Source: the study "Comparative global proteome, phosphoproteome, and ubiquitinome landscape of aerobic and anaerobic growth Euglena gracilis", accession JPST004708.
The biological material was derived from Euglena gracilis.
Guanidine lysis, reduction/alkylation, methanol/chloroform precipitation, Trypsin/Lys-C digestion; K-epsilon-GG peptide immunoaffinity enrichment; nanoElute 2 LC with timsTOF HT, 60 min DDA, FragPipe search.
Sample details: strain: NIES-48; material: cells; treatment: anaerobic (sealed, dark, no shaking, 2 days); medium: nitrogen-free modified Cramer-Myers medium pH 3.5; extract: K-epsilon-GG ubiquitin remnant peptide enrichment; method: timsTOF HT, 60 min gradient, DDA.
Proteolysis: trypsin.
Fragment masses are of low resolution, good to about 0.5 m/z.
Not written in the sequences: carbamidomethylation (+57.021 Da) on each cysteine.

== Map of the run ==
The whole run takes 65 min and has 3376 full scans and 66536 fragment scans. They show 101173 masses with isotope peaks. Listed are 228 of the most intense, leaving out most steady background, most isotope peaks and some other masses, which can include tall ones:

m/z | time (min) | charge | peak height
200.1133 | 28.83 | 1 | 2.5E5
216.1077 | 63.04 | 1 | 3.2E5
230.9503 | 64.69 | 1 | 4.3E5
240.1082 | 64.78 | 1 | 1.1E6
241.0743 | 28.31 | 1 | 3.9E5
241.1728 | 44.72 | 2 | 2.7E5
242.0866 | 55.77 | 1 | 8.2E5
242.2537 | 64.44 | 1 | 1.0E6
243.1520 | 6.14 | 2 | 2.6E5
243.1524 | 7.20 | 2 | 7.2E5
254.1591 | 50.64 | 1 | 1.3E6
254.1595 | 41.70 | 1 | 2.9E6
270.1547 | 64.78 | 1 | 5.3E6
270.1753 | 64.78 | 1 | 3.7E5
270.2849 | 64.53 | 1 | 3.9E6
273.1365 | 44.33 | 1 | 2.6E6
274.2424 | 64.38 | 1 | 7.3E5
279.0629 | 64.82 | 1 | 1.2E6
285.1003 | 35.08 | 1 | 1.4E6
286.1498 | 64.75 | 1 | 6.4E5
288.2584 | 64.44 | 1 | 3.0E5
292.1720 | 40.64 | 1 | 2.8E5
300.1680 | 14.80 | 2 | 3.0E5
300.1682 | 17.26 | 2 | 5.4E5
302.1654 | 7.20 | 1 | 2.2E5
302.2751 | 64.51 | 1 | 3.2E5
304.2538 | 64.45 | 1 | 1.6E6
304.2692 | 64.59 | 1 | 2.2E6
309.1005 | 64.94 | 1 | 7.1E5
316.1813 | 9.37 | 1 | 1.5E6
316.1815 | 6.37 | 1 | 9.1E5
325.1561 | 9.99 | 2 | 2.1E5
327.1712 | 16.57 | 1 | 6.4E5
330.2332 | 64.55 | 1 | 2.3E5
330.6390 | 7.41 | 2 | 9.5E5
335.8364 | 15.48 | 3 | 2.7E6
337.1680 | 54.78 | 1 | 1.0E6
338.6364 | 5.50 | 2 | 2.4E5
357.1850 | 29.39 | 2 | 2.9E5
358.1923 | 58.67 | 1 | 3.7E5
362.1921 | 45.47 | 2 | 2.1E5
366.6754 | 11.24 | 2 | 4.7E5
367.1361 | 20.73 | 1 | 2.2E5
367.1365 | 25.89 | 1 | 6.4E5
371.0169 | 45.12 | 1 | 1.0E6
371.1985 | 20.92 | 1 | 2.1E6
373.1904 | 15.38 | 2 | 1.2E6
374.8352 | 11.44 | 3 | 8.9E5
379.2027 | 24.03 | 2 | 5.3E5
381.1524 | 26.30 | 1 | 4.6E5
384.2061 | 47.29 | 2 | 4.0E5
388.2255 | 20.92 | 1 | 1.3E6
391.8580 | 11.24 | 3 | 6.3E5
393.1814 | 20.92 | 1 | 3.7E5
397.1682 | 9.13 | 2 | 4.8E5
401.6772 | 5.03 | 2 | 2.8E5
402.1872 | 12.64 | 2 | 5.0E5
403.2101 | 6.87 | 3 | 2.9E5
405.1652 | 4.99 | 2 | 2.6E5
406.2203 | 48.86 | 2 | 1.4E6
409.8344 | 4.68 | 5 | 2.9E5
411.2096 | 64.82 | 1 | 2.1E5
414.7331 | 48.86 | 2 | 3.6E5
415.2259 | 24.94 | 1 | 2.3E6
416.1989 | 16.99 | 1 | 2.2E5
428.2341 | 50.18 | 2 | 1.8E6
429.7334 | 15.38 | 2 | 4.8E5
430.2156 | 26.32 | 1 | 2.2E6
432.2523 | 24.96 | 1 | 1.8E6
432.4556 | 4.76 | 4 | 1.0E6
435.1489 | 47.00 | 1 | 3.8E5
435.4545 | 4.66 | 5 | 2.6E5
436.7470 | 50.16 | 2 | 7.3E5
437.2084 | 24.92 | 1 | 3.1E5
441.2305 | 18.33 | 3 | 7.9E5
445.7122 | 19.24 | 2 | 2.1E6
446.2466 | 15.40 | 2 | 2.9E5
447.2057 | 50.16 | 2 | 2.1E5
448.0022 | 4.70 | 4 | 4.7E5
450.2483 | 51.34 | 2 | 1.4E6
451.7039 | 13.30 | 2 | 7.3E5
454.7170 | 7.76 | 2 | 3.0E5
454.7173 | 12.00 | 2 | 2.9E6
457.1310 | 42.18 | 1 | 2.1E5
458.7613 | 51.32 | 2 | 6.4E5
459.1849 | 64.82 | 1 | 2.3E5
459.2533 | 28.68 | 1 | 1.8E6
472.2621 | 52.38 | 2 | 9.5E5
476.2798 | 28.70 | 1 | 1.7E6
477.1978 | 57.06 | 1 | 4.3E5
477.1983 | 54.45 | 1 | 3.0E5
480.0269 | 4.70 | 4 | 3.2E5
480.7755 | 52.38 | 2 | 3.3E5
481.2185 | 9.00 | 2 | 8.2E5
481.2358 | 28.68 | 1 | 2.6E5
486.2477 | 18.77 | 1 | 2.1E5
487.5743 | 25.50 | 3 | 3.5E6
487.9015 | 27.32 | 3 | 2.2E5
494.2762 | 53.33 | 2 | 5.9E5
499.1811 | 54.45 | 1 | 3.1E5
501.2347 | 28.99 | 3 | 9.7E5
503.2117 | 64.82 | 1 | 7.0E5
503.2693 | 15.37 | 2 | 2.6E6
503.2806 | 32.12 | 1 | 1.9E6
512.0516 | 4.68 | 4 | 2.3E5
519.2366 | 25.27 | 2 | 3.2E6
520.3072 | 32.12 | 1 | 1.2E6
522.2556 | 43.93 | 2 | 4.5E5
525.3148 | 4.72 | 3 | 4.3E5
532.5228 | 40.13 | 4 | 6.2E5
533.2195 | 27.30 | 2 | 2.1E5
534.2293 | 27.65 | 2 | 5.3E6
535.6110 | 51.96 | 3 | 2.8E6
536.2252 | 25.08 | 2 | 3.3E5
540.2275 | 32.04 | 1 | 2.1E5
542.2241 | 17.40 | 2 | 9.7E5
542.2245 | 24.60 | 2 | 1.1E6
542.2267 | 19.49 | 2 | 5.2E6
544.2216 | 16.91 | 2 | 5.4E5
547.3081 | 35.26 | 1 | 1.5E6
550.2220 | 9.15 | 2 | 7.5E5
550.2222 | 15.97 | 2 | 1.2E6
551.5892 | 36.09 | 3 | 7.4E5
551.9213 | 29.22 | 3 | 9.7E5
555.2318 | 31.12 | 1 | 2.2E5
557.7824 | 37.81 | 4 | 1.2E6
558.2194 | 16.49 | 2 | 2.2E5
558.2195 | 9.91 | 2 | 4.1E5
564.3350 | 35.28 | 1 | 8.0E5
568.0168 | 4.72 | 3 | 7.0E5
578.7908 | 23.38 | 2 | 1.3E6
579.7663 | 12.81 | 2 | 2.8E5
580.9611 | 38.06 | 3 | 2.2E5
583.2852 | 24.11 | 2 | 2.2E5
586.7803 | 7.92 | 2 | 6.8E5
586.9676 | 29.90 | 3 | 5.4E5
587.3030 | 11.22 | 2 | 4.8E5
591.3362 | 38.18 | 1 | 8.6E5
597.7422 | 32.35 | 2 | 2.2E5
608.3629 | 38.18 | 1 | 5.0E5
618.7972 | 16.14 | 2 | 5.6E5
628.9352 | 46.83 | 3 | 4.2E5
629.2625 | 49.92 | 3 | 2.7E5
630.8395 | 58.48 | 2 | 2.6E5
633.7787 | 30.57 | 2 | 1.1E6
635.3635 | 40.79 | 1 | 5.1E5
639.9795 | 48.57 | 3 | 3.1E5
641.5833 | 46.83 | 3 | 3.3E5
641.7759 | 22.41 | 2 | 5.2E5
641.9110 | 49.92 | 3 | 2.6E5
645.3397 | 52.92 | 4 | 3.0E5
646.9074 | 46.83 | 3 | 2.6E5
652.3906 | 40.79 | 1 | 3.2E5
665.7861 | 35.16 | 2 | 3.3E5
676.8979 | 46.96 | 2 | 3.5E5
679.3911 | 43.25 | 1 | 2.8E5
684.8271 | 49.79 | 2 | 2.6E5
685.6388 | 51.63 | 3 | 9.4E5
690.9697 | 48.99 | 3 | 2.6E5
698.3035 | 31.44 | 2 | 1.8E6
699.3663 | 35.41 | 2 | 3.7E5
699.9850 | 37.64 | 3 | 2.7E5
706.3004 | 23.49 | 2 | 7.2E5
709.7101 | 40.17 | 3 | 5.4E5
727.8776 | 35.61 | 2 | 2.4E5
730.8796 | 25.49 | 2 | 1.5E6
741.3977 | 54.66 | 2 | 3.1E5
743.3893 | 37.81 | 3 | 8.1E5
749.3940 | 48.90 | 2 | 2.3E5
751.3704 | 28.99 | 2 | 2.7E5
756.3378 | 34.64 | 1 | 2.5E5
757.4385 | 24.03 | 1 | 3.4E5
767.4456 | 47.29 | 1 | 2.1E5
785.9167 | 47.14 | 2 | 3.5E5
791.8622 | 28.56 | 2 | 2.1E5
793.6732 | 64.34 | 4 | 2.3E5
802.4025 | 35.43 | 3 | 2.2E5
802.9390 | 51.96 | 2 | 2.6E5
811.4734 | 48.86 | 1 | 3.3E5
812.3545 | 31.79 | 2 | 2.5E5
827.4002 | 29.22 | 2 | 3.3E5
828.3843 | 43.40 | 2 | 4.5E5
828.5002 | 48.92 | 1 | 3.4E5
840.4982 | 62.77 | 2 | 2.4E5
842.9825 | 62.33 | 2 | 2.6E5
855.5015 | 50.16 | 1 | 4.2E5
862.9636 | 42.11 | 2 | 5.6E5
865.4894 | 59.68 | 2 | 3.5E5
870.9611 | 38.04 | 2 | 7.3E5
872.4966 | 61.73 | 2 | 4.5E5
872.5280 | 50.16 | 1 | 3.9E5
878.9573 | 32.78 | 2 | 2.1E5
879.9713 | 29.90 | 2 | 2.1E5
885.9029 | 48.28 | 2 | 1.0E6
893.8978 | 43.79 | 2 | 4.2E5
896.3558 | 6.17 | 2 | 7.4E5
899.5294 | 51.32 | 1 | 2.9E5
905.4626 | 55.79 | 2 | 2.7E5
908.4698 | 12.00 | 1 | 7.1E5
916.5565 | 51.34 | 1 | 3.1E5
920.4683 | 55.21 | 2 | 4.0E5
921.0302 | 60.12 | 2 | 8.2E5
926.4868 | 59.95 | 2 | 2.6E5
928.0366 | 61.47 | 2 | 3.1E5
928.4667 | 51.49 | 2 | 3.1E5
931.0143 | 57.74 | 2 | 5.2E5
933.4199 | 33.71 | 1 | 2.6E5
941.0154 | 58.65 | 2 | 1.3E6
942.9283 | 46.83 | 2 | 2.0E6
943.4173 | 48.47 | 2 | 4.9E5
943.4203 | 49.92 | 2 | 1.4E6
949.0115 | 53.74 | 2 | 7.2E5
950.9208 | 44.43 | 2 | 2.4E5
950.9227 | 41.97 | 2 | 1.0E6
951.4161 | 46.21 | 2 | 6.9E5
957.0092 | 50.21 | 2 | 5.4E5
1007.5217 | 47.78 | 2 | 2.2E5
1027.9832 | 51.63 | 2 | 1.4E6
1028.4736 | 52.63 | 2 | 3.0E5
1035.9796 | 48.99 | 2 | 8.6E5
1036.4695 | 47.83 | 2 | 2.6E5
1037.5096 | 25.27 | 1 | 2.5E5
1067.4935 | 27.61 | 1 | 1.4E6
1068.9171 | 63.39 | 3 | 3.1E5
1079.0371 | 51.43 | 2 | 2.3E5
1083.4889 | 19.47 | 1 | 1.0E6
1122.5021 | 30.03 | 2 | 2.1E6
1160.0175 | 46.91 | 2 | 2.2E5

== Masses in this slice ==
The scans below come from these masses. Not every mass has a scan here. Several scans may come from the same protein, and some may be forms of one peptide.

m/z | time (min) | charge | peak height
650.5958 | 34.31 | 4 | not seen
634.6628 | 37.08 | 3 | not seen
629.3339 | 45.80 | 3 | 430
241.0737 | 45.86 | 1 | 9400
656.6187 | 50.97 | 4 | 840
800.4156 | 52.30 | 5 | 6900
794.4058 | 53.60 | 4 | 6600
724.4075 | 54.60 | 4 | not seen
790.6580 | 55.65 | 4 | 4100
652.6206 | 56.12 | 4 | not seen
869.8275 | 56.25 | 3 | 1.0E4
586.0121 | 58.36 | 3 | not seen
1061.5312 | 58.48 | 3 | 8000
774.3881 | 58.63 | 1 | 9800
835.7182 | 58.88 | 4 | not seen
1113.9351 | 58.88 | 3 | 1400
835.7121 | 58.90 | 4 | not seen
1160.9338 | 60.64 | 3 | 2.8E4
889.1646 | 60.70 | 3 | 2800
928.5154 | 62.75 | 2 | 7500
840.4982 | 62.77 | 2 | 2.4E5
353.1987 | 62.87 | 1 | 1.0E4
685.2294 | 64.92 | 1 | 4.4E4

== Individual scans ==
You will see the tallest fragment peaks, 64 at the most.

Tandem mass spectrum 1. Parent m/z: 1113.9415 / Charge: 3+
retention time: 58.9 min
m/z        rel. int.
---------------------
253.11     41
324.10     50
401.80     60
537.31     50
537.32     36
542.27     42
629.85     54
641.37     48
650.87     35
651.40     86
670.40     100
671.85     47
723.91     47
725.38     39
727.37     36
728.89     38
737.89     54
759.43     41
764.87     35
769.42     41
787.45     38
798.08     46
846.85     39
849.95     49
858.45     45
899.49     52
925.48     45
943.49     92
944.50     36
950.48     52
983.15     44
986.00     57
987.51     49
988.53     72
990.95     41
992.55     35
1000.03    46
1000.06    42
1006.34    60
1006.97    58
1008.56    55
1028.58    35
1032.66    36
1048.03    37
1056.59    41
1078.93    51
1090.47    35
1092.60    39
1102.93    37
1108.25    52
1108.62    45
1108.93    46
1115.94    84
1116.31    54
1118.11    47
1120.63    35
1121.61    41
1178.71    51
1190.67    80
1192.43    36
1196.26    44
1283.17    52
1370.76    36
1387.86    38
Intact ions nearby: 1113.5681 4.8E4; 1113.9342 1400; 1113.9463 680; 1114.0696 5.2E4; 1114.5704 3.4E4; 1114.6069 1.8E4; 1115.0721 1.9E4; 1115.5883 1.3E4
Peaks accounted for: 670.40 y6, 987.51 y9, 986.00 y18++, 537.31 b5, 1370.76 b13, 849.95 b16++, 943.49 b18++, 1000.03 b19++, 1056.59 b20++, 1120.63 b21++, 1108.25 precursor-H2O+++
Peptide: PLVQVLKISSFSAEQAGEILEIAMDIKANPK
Chance of being right: 90%

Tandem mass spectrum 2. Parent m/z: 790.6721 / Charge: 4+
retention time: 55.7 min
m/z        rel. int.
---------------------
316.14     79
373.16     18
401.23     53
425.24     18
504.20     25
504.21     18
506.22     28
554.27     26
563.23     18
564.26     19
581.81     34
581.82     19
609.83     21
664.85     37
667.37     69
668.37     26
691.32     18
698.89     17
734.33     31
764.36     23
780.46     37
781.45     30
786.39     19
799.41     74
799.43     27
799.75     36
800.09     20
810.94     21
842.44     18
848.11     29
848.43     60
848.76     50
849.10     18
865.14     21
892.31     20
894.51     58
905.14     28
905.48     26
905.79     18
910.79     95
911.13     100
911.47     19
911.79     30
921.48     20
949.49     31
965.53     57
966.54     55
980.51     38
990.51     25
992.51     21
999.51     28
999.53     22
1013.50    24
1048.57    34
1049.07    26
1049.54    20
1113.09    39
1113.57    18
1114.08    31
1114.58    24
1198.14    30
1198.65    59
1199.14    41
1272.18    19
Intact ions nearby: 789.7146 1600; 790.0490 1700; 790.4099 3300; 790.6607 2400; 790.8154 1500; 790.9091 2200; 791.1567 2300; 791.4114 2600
Peaks accounted for: 425.24 y3, 554.27 y4, 667.37 y5, 780.46 y6, 894.51 y7, 965.53 y8, 609.83 y11++, 1048.57 y19++, 1113.09 y20++, 1198.14 y22++, 799.41 y22+++, 848.43 y23+++, 911.13 y25+++, 992.51 y27+++, 316.14 b3, 764.36 b7, 581.82 b11++ or y10++, 999.51 b19++ or y18++, 668.37 y5 M+1
Peptide: LAMIGMFGLEVQNHVTAQGPVANLIEHLR at M+1
Chance of being right: 40%
Lower-ranked matches: LAMIGMFGLEVQNHVTAQGPVAN[Deamidated]LIEHLR (prob. 15%); LAMIGMFGLEVQNHVTAQ[Deamidated]GPVANLIEHLR (prob. 10%); LAMIGMFGLEVQ[Deamidated]NHVTAQGPVANLIEHLR (prob. 10%)

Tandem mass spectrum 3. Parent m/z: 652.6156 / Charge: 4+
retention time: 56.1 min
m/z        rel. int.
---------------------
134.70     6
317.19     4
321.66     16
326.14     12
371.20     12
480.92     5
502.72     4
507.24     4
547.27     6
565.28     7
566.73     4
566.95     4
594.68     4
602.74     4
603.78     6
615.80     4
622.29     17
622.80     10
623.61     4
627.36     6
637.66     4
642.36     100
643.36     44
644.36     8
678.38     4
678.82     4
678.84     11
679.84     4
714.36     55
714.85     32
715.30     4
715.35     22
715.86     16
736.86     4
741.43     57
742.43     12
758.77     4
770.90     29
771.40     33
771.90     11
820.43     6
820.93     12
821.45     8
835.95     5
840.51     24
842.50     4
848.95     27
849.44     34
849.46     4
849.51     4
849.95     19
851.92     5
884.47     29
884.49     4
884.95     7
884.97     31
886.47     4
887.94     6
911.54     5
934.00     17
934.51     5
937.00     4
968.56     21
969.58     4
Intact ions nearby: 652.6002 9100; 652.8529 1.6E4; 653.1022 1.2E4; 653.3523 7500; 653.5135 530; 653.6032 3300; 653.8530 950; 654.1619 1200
Peaks accounted for: 317.19 y3, 642.36 y6, 321.66 y6++, 741.43 y7, 371.20 y7++, 840.51 y8, 911.54 y9, 968.56 y10, 622.29 b11++, 678.84 b12++, 714.36 b13++, 771.40 b14++, 820.93 b15++, 849.44 b16++, 884.97 b17++, 934.00 b18++, 821.45 b24+++, 643.36 y6 M+1, 742.43 y7 M+1, 969.58 y10 M+1
Peptide: VSEVYHGRLAMLAIVGAVVPDILGK
Chance of being right: 99%

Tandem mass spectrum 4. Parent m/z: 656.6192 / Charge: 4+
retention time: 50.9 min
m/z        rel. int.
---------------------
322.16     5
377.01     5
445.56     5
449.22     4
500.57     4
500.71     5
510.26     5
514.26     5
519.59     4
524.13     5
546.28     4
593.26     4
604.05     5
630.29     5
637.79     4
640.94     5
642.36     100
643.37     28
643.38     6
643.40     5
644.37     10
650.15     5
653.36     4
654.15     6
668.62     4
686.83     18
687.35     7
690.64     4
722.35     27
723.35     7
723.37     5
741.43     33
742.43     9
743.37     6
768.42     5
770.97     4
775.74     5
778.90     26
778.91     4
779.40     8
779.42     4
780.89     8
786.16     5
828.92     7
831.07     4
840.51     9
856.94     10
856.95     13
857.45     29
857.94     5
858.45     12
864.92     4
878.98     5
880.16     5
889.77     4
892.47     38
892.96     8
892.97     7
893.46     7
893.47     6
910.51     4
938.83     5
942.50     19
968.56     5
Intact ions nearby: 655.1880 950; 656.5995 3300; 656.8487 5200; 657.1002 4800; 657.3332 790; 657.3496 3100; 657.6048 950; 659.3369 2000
Relative to scan 3, the neutral mass is about 16.01 Da heavier. Recurring here: that scan's y6, y7, y8 and y10. Shifted by that mass, divided by the ion's charge: that scan's b12++ to 686.83, b13++ to 722.35, b16++ to 857.45, b18++ to 942.50.
Peaks accounted for: 642.36 y6, 741.43 y7, 840.51 y8, 968.56 y10, 686.83 b12++, 722.35 b13++, 778.90 b14++, 857.45 b16++, 892.47 b17++, 942.50 b18++, 643.37 y6 M+1, 742.43 y7 M+1
Peptide: VSEVYHGRLAM[Oxidation]LAIVGAVVPDILGK
Chance of being right: 90%

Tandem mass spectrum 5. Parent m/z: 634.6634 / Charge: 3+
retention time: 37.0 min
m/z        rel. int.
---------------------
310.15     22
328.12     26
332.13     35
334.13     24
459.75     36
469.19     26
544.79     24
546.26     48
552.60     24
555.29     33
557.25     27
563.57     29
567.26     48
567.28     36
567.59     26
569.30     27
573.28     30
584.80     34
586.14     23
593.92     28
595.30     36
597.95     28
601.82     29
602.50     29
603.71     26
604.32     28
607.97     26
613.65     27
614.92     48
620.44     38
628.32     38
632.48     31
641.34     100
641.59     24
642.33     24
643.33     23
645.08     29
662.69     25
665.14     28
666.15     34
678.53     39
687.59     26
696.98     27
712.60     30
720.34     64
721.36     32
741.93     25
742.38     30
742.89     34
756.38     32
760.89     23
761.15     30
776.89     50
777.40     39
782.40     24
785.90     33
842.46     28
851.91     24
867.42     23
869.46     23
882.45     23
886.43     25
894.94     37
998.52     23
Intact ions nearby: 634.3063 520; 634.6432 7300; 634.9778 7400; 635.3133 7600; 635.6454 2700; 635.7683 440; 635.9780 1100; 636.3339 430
Peaks accounted for: 555.29 y5, 869.46 y8, 998.52 y9, 584.80 y11++, 641.34 y12++, 742.38 y14++, 785.90 y15++, 894.94 y17++, 332.13 b3, 567.26 b11++
Peptide: LAM[Oxidation]SAMLGLEVQSHITGK
Chance of being right: 98%

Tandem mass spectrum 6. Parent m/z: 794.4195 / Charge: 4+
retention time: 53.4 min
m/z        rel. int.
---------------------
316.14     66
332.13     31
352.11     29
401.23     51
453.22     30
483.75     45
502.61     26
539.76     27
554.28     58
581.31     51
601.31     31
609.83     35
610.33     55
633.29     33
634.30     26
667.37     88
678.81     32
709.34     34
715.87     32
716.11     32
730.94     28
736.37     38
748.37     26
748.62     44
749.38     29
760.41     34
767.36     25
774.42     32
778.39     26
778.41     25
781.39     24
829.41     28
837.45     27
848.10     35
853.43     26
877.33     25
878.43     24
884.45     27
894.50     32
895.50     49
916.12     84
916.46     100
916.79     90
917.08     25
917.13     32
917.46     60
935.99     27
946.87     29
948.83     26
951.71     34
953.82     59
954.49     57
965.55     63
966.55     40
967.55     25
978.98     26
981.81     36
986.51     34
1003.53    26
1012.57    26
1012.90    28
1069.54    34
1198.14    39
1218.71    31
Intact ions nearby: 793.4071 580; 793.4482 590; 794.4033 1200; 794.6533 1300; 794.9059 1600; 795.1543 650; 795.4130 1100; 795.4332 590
Peaks accounted for: 554.28 y4, 667.37 y5, 894.50 y7, 965.55 y8, 1218.71 y11, 760.41 y14++, 948.83 y26+++, 332.13 b3, 633.29 b6, 837.45 b8, 829.41 b15++, 978.98 b18++, 1198.14 y22++ or b23++, 966.55 y8 M+1
Peptide: LAM[Oxidation]IGMFGLEVQNHVTAQGPVANLIEHLR
Chance of being right: 55%
Lower-ranked matches: LAMIGM[Oxidation]FGLEVQNHVTAQGPVANLIEHLR (prob. 45%)
These differ only in where the modification sits.

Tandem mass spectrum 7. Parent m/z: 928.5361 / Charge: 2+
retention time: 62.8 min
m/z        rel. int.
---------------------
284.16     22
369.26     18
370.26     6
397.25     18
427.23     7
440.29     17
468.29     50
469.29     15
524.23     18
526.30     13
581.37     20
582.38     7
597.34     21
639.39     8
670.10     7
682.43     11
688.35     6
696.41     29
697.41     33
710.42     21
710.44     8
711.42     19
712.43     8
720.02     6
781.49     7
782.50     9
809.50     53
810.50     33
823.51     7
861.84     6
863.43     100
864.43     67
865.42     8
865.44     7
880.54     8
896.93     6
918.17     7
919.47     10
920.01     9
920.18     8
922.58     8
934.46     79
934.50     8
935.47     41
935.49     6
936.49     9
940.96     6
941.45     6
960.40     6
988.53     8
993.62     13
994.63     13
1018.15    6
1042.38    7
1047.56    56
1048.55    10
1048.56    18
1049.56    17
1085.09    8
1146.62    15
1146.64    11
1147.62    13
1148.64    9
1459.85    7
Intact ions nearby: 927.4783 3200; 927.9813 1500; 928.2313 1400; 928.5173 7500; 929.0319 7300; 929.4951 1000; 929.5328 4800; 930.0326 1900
Peaks accounted for: 524.23 y3, 863.43 y6, 934.46 y7, 1047.56 y8, 1146.62 y9, 1459.85 y12, 284.16 b3, 397.25 b4, 468.29 b5, 581.37 b6, 710.42 b7, 809.50 b8, 922.58 b9, 993.62 b10, 369.26 a4, 440.29 a5, 682.43 a7, 781.49 a8, 919.47 precursor-H2O++, 469.29 b5 M+1, 582.38 b6 M+1, 810.50 b8 M+1, 864.43 y6 M+1, 1048.55 y8 M+1
Peptide: LGLIALQ[Deamidated]VIAPLEYWR
Chance of being right: 95%

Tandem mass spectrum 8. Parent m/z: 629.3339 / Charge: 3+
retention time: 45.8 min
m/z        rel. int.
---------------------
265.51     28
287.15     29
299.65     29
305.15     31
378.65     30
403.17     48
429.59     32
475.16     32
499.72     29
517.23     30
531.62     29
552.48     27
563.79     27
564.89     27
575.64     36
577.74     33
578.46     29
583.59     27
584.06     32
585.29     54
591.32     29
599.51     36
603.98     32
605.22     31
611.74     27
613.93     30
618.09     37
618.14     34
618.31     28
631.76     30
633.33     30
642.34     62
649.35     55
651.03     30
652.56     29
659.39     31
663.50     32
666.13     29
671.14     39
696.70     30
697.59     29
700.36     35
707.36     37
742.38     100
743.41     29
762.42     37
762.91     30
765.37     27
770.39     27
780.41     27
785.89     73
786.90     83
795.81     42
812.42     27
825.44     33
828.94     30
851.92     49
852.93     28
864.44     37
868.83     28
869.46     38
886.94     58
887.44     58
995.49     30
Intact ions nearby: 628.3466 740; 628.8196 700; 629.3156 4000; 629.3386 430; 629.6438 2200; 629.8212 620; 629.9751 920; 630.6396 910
Compared with scan 5, this peptide measures about 15.99 Da lighter. Recurring here: that scan's y8, y11++, y14++ and y15++. Moved by the same mass, divided by the ion's charge: scan 5's y17++ to 886.94.
Peaks accounted for: 305.15 y3, 642.34 y6, 770.39 y7, 869.46 y8, 499.72 y9++, 585.29 y11++, 707.36 y13++, 742.38 y14++, 785.89 y15++, 851.92 y16++, 886.94 y17++, 403.17 b4, 287.15 y3-H2O, 613.93 b12-H2O++
Peptide: LAMSAMLGLEVQSHITGK
Chance of being right: 99%

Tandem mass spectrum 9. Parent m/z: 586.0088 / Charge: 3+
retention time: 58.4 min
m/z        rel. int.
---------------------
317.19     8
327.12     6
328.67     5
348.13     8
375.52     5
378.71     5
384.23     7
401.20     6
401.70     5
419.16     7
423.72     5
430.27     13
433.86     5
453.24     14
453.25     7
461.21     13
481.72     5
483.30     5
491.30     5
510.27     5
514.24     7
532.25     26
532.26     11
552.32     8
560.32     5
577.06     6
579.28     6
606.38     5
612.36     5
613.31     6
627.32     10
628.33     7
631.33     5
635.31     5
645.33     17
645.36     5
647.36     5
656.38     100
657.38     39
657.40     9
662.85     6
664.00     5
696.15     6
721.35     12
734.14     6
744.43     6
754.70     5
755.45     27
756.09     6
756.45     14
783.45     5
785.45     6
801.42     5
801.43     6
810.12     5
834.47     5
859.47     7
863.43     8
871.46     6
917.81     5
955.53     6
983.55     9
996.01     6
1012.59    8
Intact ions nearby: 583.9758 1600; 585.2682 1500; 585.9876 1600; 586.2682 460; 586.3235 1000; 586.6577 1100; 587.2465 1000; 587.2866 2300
Peaks accounted for: 317.19 y3, 430.27 y4, 656.38 y6, 755.45 y7, 955.53 y9, 1012.59 y10, 348.13 b3, 461.21 b4, 532.25 b5, 645.33 b6, 744.43 b7, 801.43 b8, 401.20 b8++, 514.24 b5-H2O, 627.32 b6-H2O, 783.45 b8-H2O, 983.55 b10-H2O, 657.38 y6 M+1
Peptide: LSM[Oxidation]LAIVGSIVPELLGK
Chance of being right: 99%

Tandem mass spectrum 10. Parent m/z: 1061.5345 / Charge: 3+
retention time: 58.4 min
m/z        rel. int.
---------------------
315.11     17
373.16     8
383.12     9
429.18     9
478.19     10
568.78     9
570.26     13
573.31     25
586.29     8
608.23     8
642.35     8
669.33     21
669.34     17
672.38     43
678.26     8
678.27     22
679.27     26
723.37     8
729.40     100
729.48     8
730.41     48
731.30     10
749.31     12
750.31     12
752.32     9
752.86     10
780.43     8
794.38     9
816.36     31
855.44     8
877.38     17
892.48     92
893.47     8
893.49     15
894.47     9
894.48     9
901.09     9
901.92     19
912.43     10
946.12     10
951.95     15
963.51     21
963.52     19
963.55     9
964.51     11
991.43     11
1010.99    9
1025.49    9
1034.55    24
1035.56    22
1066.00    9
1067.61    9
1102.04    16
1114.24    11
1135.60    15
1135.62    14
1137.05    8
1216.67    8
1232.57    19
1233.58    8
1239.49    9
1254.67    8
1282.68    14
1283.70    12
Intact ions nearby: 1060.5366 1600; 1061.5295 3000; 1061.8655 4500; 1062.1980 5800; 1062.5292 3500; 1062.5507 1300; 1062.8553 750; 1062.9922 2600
Peaks accounted for: 573.31 y5, 672.38 y6, 729.40 y7, 892.48 y8, 963.51 y9, 1034.55 y10, 1135.60 y11, 1282.68 y12, 315.11 b3, 478.19 b4, 678.27 b6, 749.31 b7, 877.38 b8, 991.43 b9, 1232.57 b12, 752.32 b15++, 816.36 b16++, 901.92 b18++, 1066.00 b21-H2O++, 1137.05 b23-H2O++, 893.47 y8 M+1, 1233.58 b12 M+1, 1283.70 y12 M+1
Peptide: GAWYEAAQNAGIGVNEVAVFTAAYGVVEVAR
Chance of being right: 99%

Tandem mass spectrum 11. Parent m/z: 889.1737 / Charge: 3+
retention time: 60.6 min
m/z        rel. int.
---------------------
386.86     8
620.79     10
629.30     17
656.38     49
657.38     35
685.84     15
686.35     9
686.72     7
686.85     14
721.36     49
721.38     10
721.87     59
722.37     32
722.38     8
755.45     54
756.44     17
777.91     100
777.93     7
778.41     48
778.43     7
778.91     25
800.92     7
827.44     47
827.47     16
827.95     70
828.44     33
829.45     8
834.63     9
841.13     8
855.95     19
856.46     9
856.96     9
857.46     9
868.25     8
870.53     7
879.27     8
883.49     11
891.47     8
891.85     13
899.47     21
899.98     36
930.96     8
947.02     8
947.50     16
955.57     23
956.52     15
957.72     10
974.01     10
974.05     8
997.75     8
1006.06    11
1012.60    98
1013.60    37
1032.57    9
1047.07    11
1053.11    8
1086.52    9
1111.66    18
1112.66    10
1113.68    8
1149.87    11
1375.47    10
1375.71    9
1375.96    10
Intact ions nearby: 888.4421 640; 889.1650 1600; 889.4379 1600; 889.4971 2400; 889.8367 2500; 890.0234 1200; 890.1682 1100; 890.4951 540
Relative to scan 9, this peptide measures about 909.49 Da heavier. The peaks in common include scan 9's y6, y7, y9 and y10. Shifted by that mass, divided by the ion's charge: that scan's b8++ to 855.95 (b16++ here).
Peaks accounted for: 656.38 y6, 755.45 y7, 955.57 y9, 1012.60 y10, 1111.66 y11, 870.53 y17++, 1053.11 y20++, 629.30 b11++, 685.84 b12++, 721.87 b13++, 777.91 b14++, 827.95 b15++, 855.95 b16++, 899.98 b17++, 1006.06 b19++, 947.02 b18-H2O++, 883.49 precursor-H2O+++, 756.44 y7 M+1, 956.52 y9 M+1, 1013.60 y10 M+1, 1112.66 y11 M+1
Peptide: VSEVFHARLSMLAIVGSIVPELLGK
Chance of being right: 90%

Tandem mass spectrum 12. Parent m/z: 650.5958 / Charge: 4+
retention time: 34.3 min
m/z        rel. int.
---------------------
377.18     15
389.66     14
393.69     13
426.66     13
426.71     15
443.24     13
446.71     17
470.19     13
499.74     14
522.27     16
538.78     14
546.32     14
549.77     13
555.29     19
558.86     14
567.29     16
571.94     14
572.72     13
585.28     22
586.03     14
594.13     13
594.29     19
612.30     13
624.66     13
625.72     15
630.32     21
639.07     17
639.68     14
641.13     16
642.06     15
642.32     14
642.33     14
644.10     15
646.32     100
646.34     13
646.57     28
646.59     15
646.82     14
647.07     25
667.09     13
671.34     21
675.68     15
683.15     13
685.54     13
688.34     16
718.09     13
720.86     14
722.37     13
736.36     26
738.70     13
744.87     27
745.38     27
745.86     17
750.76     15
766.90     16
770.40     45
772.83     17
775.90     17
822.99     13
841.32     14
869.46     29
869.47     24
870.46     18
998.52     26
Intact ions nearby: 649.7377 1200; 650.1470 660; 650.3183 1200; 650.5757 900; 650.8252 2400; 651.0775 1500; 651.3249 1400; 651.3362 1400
Against scan 5, this peptide measures about 697.39 Da heavier. Recurring here: that scan's y5, y8 and y9.
Peaks accounted for: 555.29 y5, 642.33 y6, 770.40 y7, 869.46 y8, 998.52 y9, 558.86 b10++, 594.29 b11++, 744.87 b14++, 646.32 precursor-H2O++++
Peptide: EIKNGRLAM[Oxidation]SAMLGLEVQSHITGK
Chance of being right: 80%
Lower-ranked matches: EIKNGRLAMSAM[Oxidation]LGLEVQSHITGK (prob. 5%)
These differ only in where the modification sits.

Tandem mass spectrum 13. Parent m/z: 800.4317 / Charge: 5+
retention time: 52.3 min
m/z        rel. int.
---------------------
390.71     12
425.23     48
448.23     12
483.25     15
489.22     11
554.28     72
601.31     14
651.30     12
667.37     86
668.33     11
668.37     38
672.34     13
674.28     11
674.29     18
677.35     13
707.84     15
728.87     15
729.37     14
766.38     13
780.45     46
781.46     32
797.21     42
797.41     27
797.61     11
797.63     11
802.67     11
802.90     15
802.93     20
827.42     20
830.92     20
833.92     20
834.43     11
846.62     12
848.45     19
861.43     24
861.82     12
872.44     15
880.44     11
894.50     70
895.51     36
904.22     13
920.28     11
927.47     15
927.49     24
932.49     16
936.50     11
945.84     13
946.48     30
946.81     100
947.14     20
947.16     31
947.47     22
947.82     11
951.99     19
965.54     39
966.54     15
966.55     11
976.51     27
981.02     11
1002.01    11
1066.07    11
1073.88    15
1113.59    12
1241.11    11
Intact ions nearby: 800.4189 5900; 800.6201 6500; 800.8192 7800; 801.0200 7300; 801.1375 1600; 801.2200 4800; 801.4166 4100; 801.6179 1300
Peaks accounted for: 425.23 y3, 554.28 y4, 667.37 y5, 780.45 y6, 390.71 y6++, 894.50 y7, 965.54 y8, 483.25 y8++, 728.87 b14++, 802.67 b15++, 830.92 b16++, 951.99 b18++, 1002.01 b19++, 1241.11 b23++, 946.81 b27+++, 936.50 b9-NH3, 1113.59 y20++ or b21-H2O++, 668.33 y5 M+1, 895.51 y7 M+1, 966.54 y8 M+1
Peptide: AAEIKNGRLAMIGMFGLEVQNHVTAQGPVANLIEHLR
Chance of being right: 90%

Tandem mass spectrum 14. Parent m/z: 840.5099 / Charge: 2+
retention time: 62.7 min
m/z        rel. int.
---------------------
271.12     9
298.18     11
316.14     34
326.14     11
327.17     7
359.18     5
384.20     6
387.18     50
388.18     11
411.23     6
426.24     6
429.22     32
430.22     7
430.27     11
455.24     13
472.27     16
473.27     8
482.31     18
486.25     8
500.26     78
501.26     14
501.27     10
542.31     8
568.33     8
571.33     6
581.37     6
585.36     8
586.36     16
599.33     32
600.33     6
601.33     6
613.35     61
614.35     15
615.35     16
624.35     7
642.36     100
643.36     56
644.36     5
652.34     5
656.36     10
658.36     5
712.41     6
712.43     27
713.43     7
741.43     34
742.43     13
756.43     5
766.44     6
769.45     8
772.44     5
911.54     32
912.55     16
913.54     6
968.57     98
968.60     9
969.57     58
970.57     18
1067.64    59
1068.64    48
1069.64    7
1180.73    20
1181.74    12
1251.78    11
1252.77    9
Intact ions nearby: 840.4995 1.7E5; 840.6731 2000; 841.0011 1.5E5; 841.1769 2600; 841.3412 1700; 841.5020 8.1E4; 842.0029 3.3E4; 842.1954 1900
Relative to scan 3, the neutral mass is about 927.43 Da lighter. Shared peaks include that scan's y6, y7, y9 and y10.
Peaks accounted for: 430.27 y4, 642.36 y6, 741.43 y7, 911.54 y9, 968.57 y10, 1067.64 y11, 1180.73 y12, 1251.78 y13, 316.14 b3, 429.22 b4, 500.26 b5, 613.35 b6, 712.43 b7, 769.45 b8, 624.35 y6-H2O, 298.18 b3-H2O, 411.23 b4-H2O, 482.31 b5-H2O, 472.27 a5, 585.36 a6, 501.26 b5 M+1, 614.35 b6 M+1, 713.43 b7 M+1, 742.43 y7 M+1, 912.55 y9 M+1, 1068.64 y11 M+1, 1181.74 y12 M+1, 1252.77 y13 M+1
Peptide: LAMLAIVGAVVPDILGK
Chance of being right: 99%

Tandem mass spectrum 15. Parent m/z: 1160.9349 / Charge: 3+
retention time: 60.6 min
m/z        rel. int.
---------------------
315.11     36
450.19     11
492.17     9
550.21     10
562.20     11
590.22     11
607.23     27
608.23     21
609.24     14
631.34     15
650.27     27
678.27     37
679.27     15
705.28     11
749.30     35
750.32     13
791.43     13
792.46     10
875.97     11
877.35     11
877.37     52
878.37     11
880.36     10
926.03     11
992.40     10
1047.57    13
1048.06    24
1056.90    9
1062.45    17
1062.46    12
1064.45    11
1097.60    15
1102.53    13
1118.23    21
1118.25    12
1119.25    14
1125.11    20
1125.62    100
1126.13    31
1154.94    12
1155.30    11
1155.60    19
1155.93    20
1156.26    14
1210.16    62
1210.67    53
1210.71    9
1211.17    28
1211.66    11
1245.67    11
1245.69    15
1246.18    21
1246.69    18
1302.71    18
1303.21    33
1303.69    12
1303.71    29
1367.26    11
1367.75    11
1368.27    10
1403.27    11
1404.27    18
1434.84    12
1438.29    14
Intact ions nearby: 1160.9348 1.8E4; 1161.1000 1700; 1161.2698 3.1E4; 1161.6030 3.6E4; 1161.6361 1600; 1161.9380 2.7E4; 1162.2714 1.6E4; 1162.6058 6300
Against scan 10, the neutral mass is about 298.20 Da heavier. The peaks in common include that scan's b3, b6, b7 and b8.
Peaks accounted for: 631.34 y12++, 875.97 y17++, 926.03 y18++, 1047.57 y20++, 1125.62 y22++, 1210.16 y24++, 1246.18 y25++, 1302.71 y26++, 315.11 b3, 607.23 b5, 678.27 b6, 749.30 b7, 877.37 b8, 1062.45 b10, 450.19 a4, 650.27 a6, 1154.94 precursor-H2O+++, 679.27 b6 M+1, 750.32 b7 M+1, 878.37 b8 M+1
Peptide: GAWYEAAQNAGIGVNEVAVFTAAYGVVEVARGLK
Chance of being right: 90%

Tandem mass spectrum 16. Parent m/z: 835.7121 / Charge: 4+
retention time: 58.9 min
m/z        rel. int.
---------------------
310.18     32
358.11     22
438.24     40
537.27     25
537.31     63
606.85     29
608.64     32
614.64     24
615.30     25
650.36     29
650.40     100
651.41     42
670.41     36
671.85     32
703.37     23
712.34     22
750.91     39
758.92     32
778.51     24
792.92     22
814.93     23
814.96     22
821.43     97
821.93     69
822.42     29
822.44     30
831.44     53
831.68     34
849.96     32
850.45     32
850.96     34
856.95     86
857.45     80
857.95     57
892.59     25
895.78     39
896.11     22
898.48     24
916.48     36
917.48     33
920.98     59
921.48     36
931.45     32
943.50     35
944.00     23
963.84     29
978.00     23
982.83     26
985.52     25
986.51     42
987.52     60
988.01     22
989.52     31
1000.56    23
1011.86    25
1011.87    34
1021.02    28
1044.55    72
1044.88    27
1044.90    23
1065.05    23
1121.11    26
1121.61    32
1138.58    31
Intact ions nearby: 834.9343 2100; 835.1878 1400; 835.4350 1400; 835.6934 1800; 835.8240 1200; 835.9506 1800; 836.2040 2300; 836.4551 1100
The same neutral mass as scan 1, in a different charge state and at about the same time. The peaks in common include scan 1's b5, b18++, b21++, y6, y9 and y18++.
Peaks accounted for: 358.11 y3, 670.41 y6, 916.48 y8, 987.52 y9, 615.30 y11++, 792.92 y14++, 821.43 y15++, 856.95 y16++, 920.98 y17++, 614.64 y17+++, 985.52 y18++, 1021.02 y19++, 1138.58 y21++, 310.18 b3, 438.24 b4, 537.31 b5, 650.40 b6, 778.51 b7, 606.85 b11++, 814.93 b15++, 850.45 b16++, 943.50 b18++, 1121.11 b21++, 898.48 y8-H2O, 831.44 precursor-H2O++++, 651.41 b6 M+1
Peptide: PLVQVLKISSFSAEQAGEILEIAMDIKANPK
Chance of being right: 99%

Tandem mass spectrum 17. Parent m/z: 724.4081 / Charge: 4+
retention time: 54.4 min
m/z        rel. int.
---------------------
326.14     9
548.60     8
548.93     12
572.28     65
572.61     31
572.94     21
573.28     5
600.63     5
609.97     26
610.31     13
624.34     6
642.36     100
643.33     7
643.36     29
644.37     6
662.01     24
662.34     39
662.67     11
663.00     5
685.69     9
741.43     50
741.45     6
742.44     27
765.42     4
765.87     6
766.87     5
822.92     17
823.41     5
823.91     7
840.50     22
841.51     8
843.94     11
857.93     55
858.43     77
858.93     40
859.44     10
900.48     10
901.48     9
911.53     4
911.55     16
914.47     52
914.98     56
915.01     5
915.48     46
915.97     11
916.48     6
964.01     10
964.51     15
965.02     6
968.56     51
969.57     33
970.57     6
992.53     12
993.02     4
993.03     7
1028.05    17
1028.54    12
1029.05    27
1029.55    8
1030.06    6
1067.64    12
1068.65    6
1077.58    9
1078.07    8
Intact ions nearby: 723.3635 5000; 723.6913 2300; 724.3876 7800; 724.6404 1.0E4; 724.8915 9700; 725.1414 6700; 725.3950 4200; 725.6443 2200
Compared with scan 3, the neutral mass is about 287.17 Da heavier. Shared peaks include scan 3's y6, y7, y8, y9 and y10. Shifted by that mass, divided by the ion's charge: that scan's b11++ to 765.87 (b13++ here), b12++ to 822.92 (b14++ here), b13++ to 858.43 (b15++ here), b14++ to 914.98 (b16++ here), b15++ to 964.51 (b17++ here).
Peaks accounted for: 642.36 y6, 741.43 y7, 840.50 y8, 911.55 y9, 968.56 y10, 1067.64 y11, 765.87 b13++, 822.92 b14++, 548.93 b14+++, 858.43 b15++, 572.28 b15+++, 914.98 b16++, 610.31 b16+++, 964.51 b17++, 992.53 b18++, 662.34 b18+++, 1028.05 b19++, 1077.58 b20++, 624.34 y6-H2O, 823.41 y8-NH3, 643.33 y6 M+1, 841.51 y8 M+1, 969.57 y10 M+1
Peptide: MRVSEVYHGRLAMLAIVGAVVPDILGK
Chance of being right: 90%

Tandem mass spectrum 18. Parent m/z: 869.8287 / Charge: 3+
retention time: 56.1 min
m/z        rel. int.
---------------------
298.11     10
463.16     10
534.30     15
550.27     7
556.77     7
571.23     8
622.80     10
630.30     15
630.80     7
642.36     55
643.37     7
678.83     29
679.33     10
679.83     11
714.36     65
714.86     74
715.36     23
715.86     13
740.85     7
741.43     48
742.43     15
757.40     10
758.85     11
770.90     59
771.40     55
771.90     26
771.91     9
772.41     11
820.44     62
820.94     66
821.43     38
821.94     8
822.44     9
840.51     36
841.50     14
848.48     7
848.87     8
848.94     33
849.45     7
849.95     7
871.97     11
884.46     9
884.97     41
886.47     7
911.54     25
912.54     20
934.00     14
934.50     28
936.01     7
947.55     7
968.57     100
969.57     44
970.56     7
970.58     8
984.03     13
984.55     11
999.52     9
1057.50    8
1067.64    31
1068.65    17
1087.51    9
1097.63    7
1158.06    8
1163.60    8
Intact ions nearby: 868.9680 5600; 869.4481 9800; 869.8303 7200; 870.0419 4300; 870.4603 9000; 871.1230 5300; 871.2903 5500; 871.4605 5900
The same neutral mass as scan 3, at another charge and at about the same time. The peaks in common include that scan's b15++, b16++, b17++, y6, y7, y8, y9 and y10.
Peaks accounted for: 642.36 y6, 741.43 y7, 840.51 y8, 911.54 y9, 968.57 y10, 1067.64 y11, 534.30 y11++, 947.55 y19++, 556.77 b10++, 622.80 b11++, 678.83 b12++, 714.86 b13++, 770.90 b14++, 820.94 b15++, 848.94 b16++, 884.97 b17++, 934.50 b18++, 984.03 b19++, 298.11 b3-H2O, 550.27 a5, 643.37 y6 M+1, 742.43 y7 M+1, 841.50 y8 M+1, 969.57 y10 M+1, 1068.65 y11 M+1
Peptide: VSEVYHGRLAMLAIVGAVVPDILGK
Chance of being right: 99%

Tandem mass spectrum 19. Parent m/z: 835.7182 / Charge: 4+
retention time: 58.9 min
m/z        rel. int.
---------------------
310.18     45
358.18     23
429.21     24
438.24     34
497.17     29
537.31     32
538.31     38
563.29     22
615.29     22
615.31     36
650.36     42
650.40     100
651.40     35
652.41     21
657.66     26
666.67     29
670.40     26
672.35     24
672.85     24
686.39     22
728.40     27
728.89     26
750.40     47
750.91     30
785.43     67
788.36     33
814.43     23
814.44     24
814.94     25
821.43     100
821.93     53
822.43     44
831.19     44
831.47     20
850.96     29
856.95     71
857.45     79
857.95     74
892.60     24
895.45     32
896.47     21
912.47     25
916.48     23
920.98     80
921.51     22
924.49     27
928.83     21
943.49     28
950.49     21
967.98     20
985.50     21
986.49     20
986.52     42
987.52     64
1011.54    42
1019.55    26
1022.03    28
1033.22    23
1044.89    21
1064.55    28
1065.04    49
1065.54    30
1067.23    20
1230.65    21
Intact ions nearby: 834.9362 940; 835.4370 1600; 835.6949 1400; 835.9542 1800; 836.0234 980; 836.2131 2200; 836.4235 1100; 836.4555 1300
The same precursor as scan 16 and at about the same time. The peaks in common include that scan's y3, y6, y8, y9, y11++, y15++, y17++ and y18++.
Peaks accounted for: 358.18 y3, 429.21 y4, 670.40 y6, 785.43 y7, 916.48 y8, 987.52 y9, 615.31 y11++, 728.40 y13++, 821.43 y15++, 857.45 y16++, 920.98 y17++, 985.50 y18++, 657.66 y18+++, 1065.04 y20++, 788.36 y22+++, 310.18 b3, 438.24 b4, 537.31 b5, 650.40 b6, 686.39 b13++, 750.40 b14++, 814.94 b15++, 943.49 b18++, 1065.54 b10 or b30+++, 831.19 precursor-H2O++++, 651.40 b6 M+1
Peptide: PLVQVLKISSFSAEQAGEILEIAMDIKANPK
Chance of being right: 99%

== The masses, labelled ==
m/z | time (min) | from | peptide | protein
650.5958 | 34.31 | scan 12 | EIKNGRLAM[Oxidation]SAMLGLEVQSHITGK (site uncertain) | Lhca5
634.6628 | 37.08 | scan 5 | LAM[Oxidation]SAMLGLEVQSHITGK | Lhca5
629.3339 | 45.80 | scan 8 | LAMSAMLGLEVQSHITGK | Lhca5
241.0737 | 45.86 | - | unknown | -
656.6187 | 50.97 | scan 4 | VSEVYHGRLAM[Oxidation]LAIVGAVVPDILGK | Lhca5
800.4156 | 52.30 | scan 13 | AAEIKNGRLAMIGMFGLEVQNHVTAQGPVANLIEHLR | Lhca5
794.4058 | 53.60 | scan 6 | LAM[Oxidation]IGMFGLEVQNHVTAQGPVANLIEHLR (site uncertain) | Lhca5
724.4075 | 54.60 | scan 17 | MRVSEVYHGRLAMLAIVGAVVPDILGK | Lhca5
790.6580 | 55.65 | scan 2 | LAMIGMFGLEVQNHVTAQGPVANLIEHLR at M+1 (only a guess) | Lhca5, if the peptide is right
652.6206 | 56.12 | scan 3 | VSEVYHGRLAMLAIVGAVVPDILGK | Lhca5
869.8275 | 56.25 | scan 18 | VSEVYHGRLAMLAIVGAVVPDILGK | Lhca5
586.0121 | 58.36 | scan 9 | LSM[Oxidation]LAIVGSIVPELLGK | Lhca5
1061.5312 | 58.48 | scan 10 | GAWYEAAQNAGIGVNEVAVFTAAYGVVEVAR | Lhca5
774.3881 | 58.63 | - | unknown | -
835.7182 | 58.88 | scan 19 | PLVQVLKISSFSAEQAGEILEIAMDIKANPK | ornithine carbamoyltransferase (A0A142D9X7)
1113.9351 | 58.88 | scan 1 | PLVQVLKISSFSAEQAGEILEIAMDIKANPK | ornithine carbamoyltransferase (A0A142D9X7)
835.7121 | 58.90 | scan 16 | PLVQVLKISSFSAEQAGEILEIAMDIKANPK | ornithine carbamoyltransferase (A0A142D9X7)
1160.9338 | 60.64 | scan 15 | GAWYEAAQNAGIGVNEVAVFTAAYGVVEVARGLK | Lhca5
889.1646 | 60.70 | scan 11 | VSEVFHARLSMLAIVGSIVPELLGK | Lhca5
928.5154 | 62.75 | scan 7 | LGLIALQ[Deamidated]VIAPLEYWR | Lhca5
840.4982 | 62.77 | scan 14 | LAMLAIVGAVVPDILGK | Lhca5
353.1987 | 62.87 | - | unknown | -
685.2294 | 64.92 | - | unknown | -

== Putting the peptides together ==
- Scans 3, 4, 5, 6, 7, 8, 9, 10, 11, 12, 13, 14, 15, 17 and 18: 12 peptides of Chloroplast light-harvesting complex I protein (Lhca5, A8HPC6, Euglena gracilis). These scans cover residues 87-102, 136-159, 233-293, 420-444 and 689-725 of its 926 residues. Scan 2 may belong here too.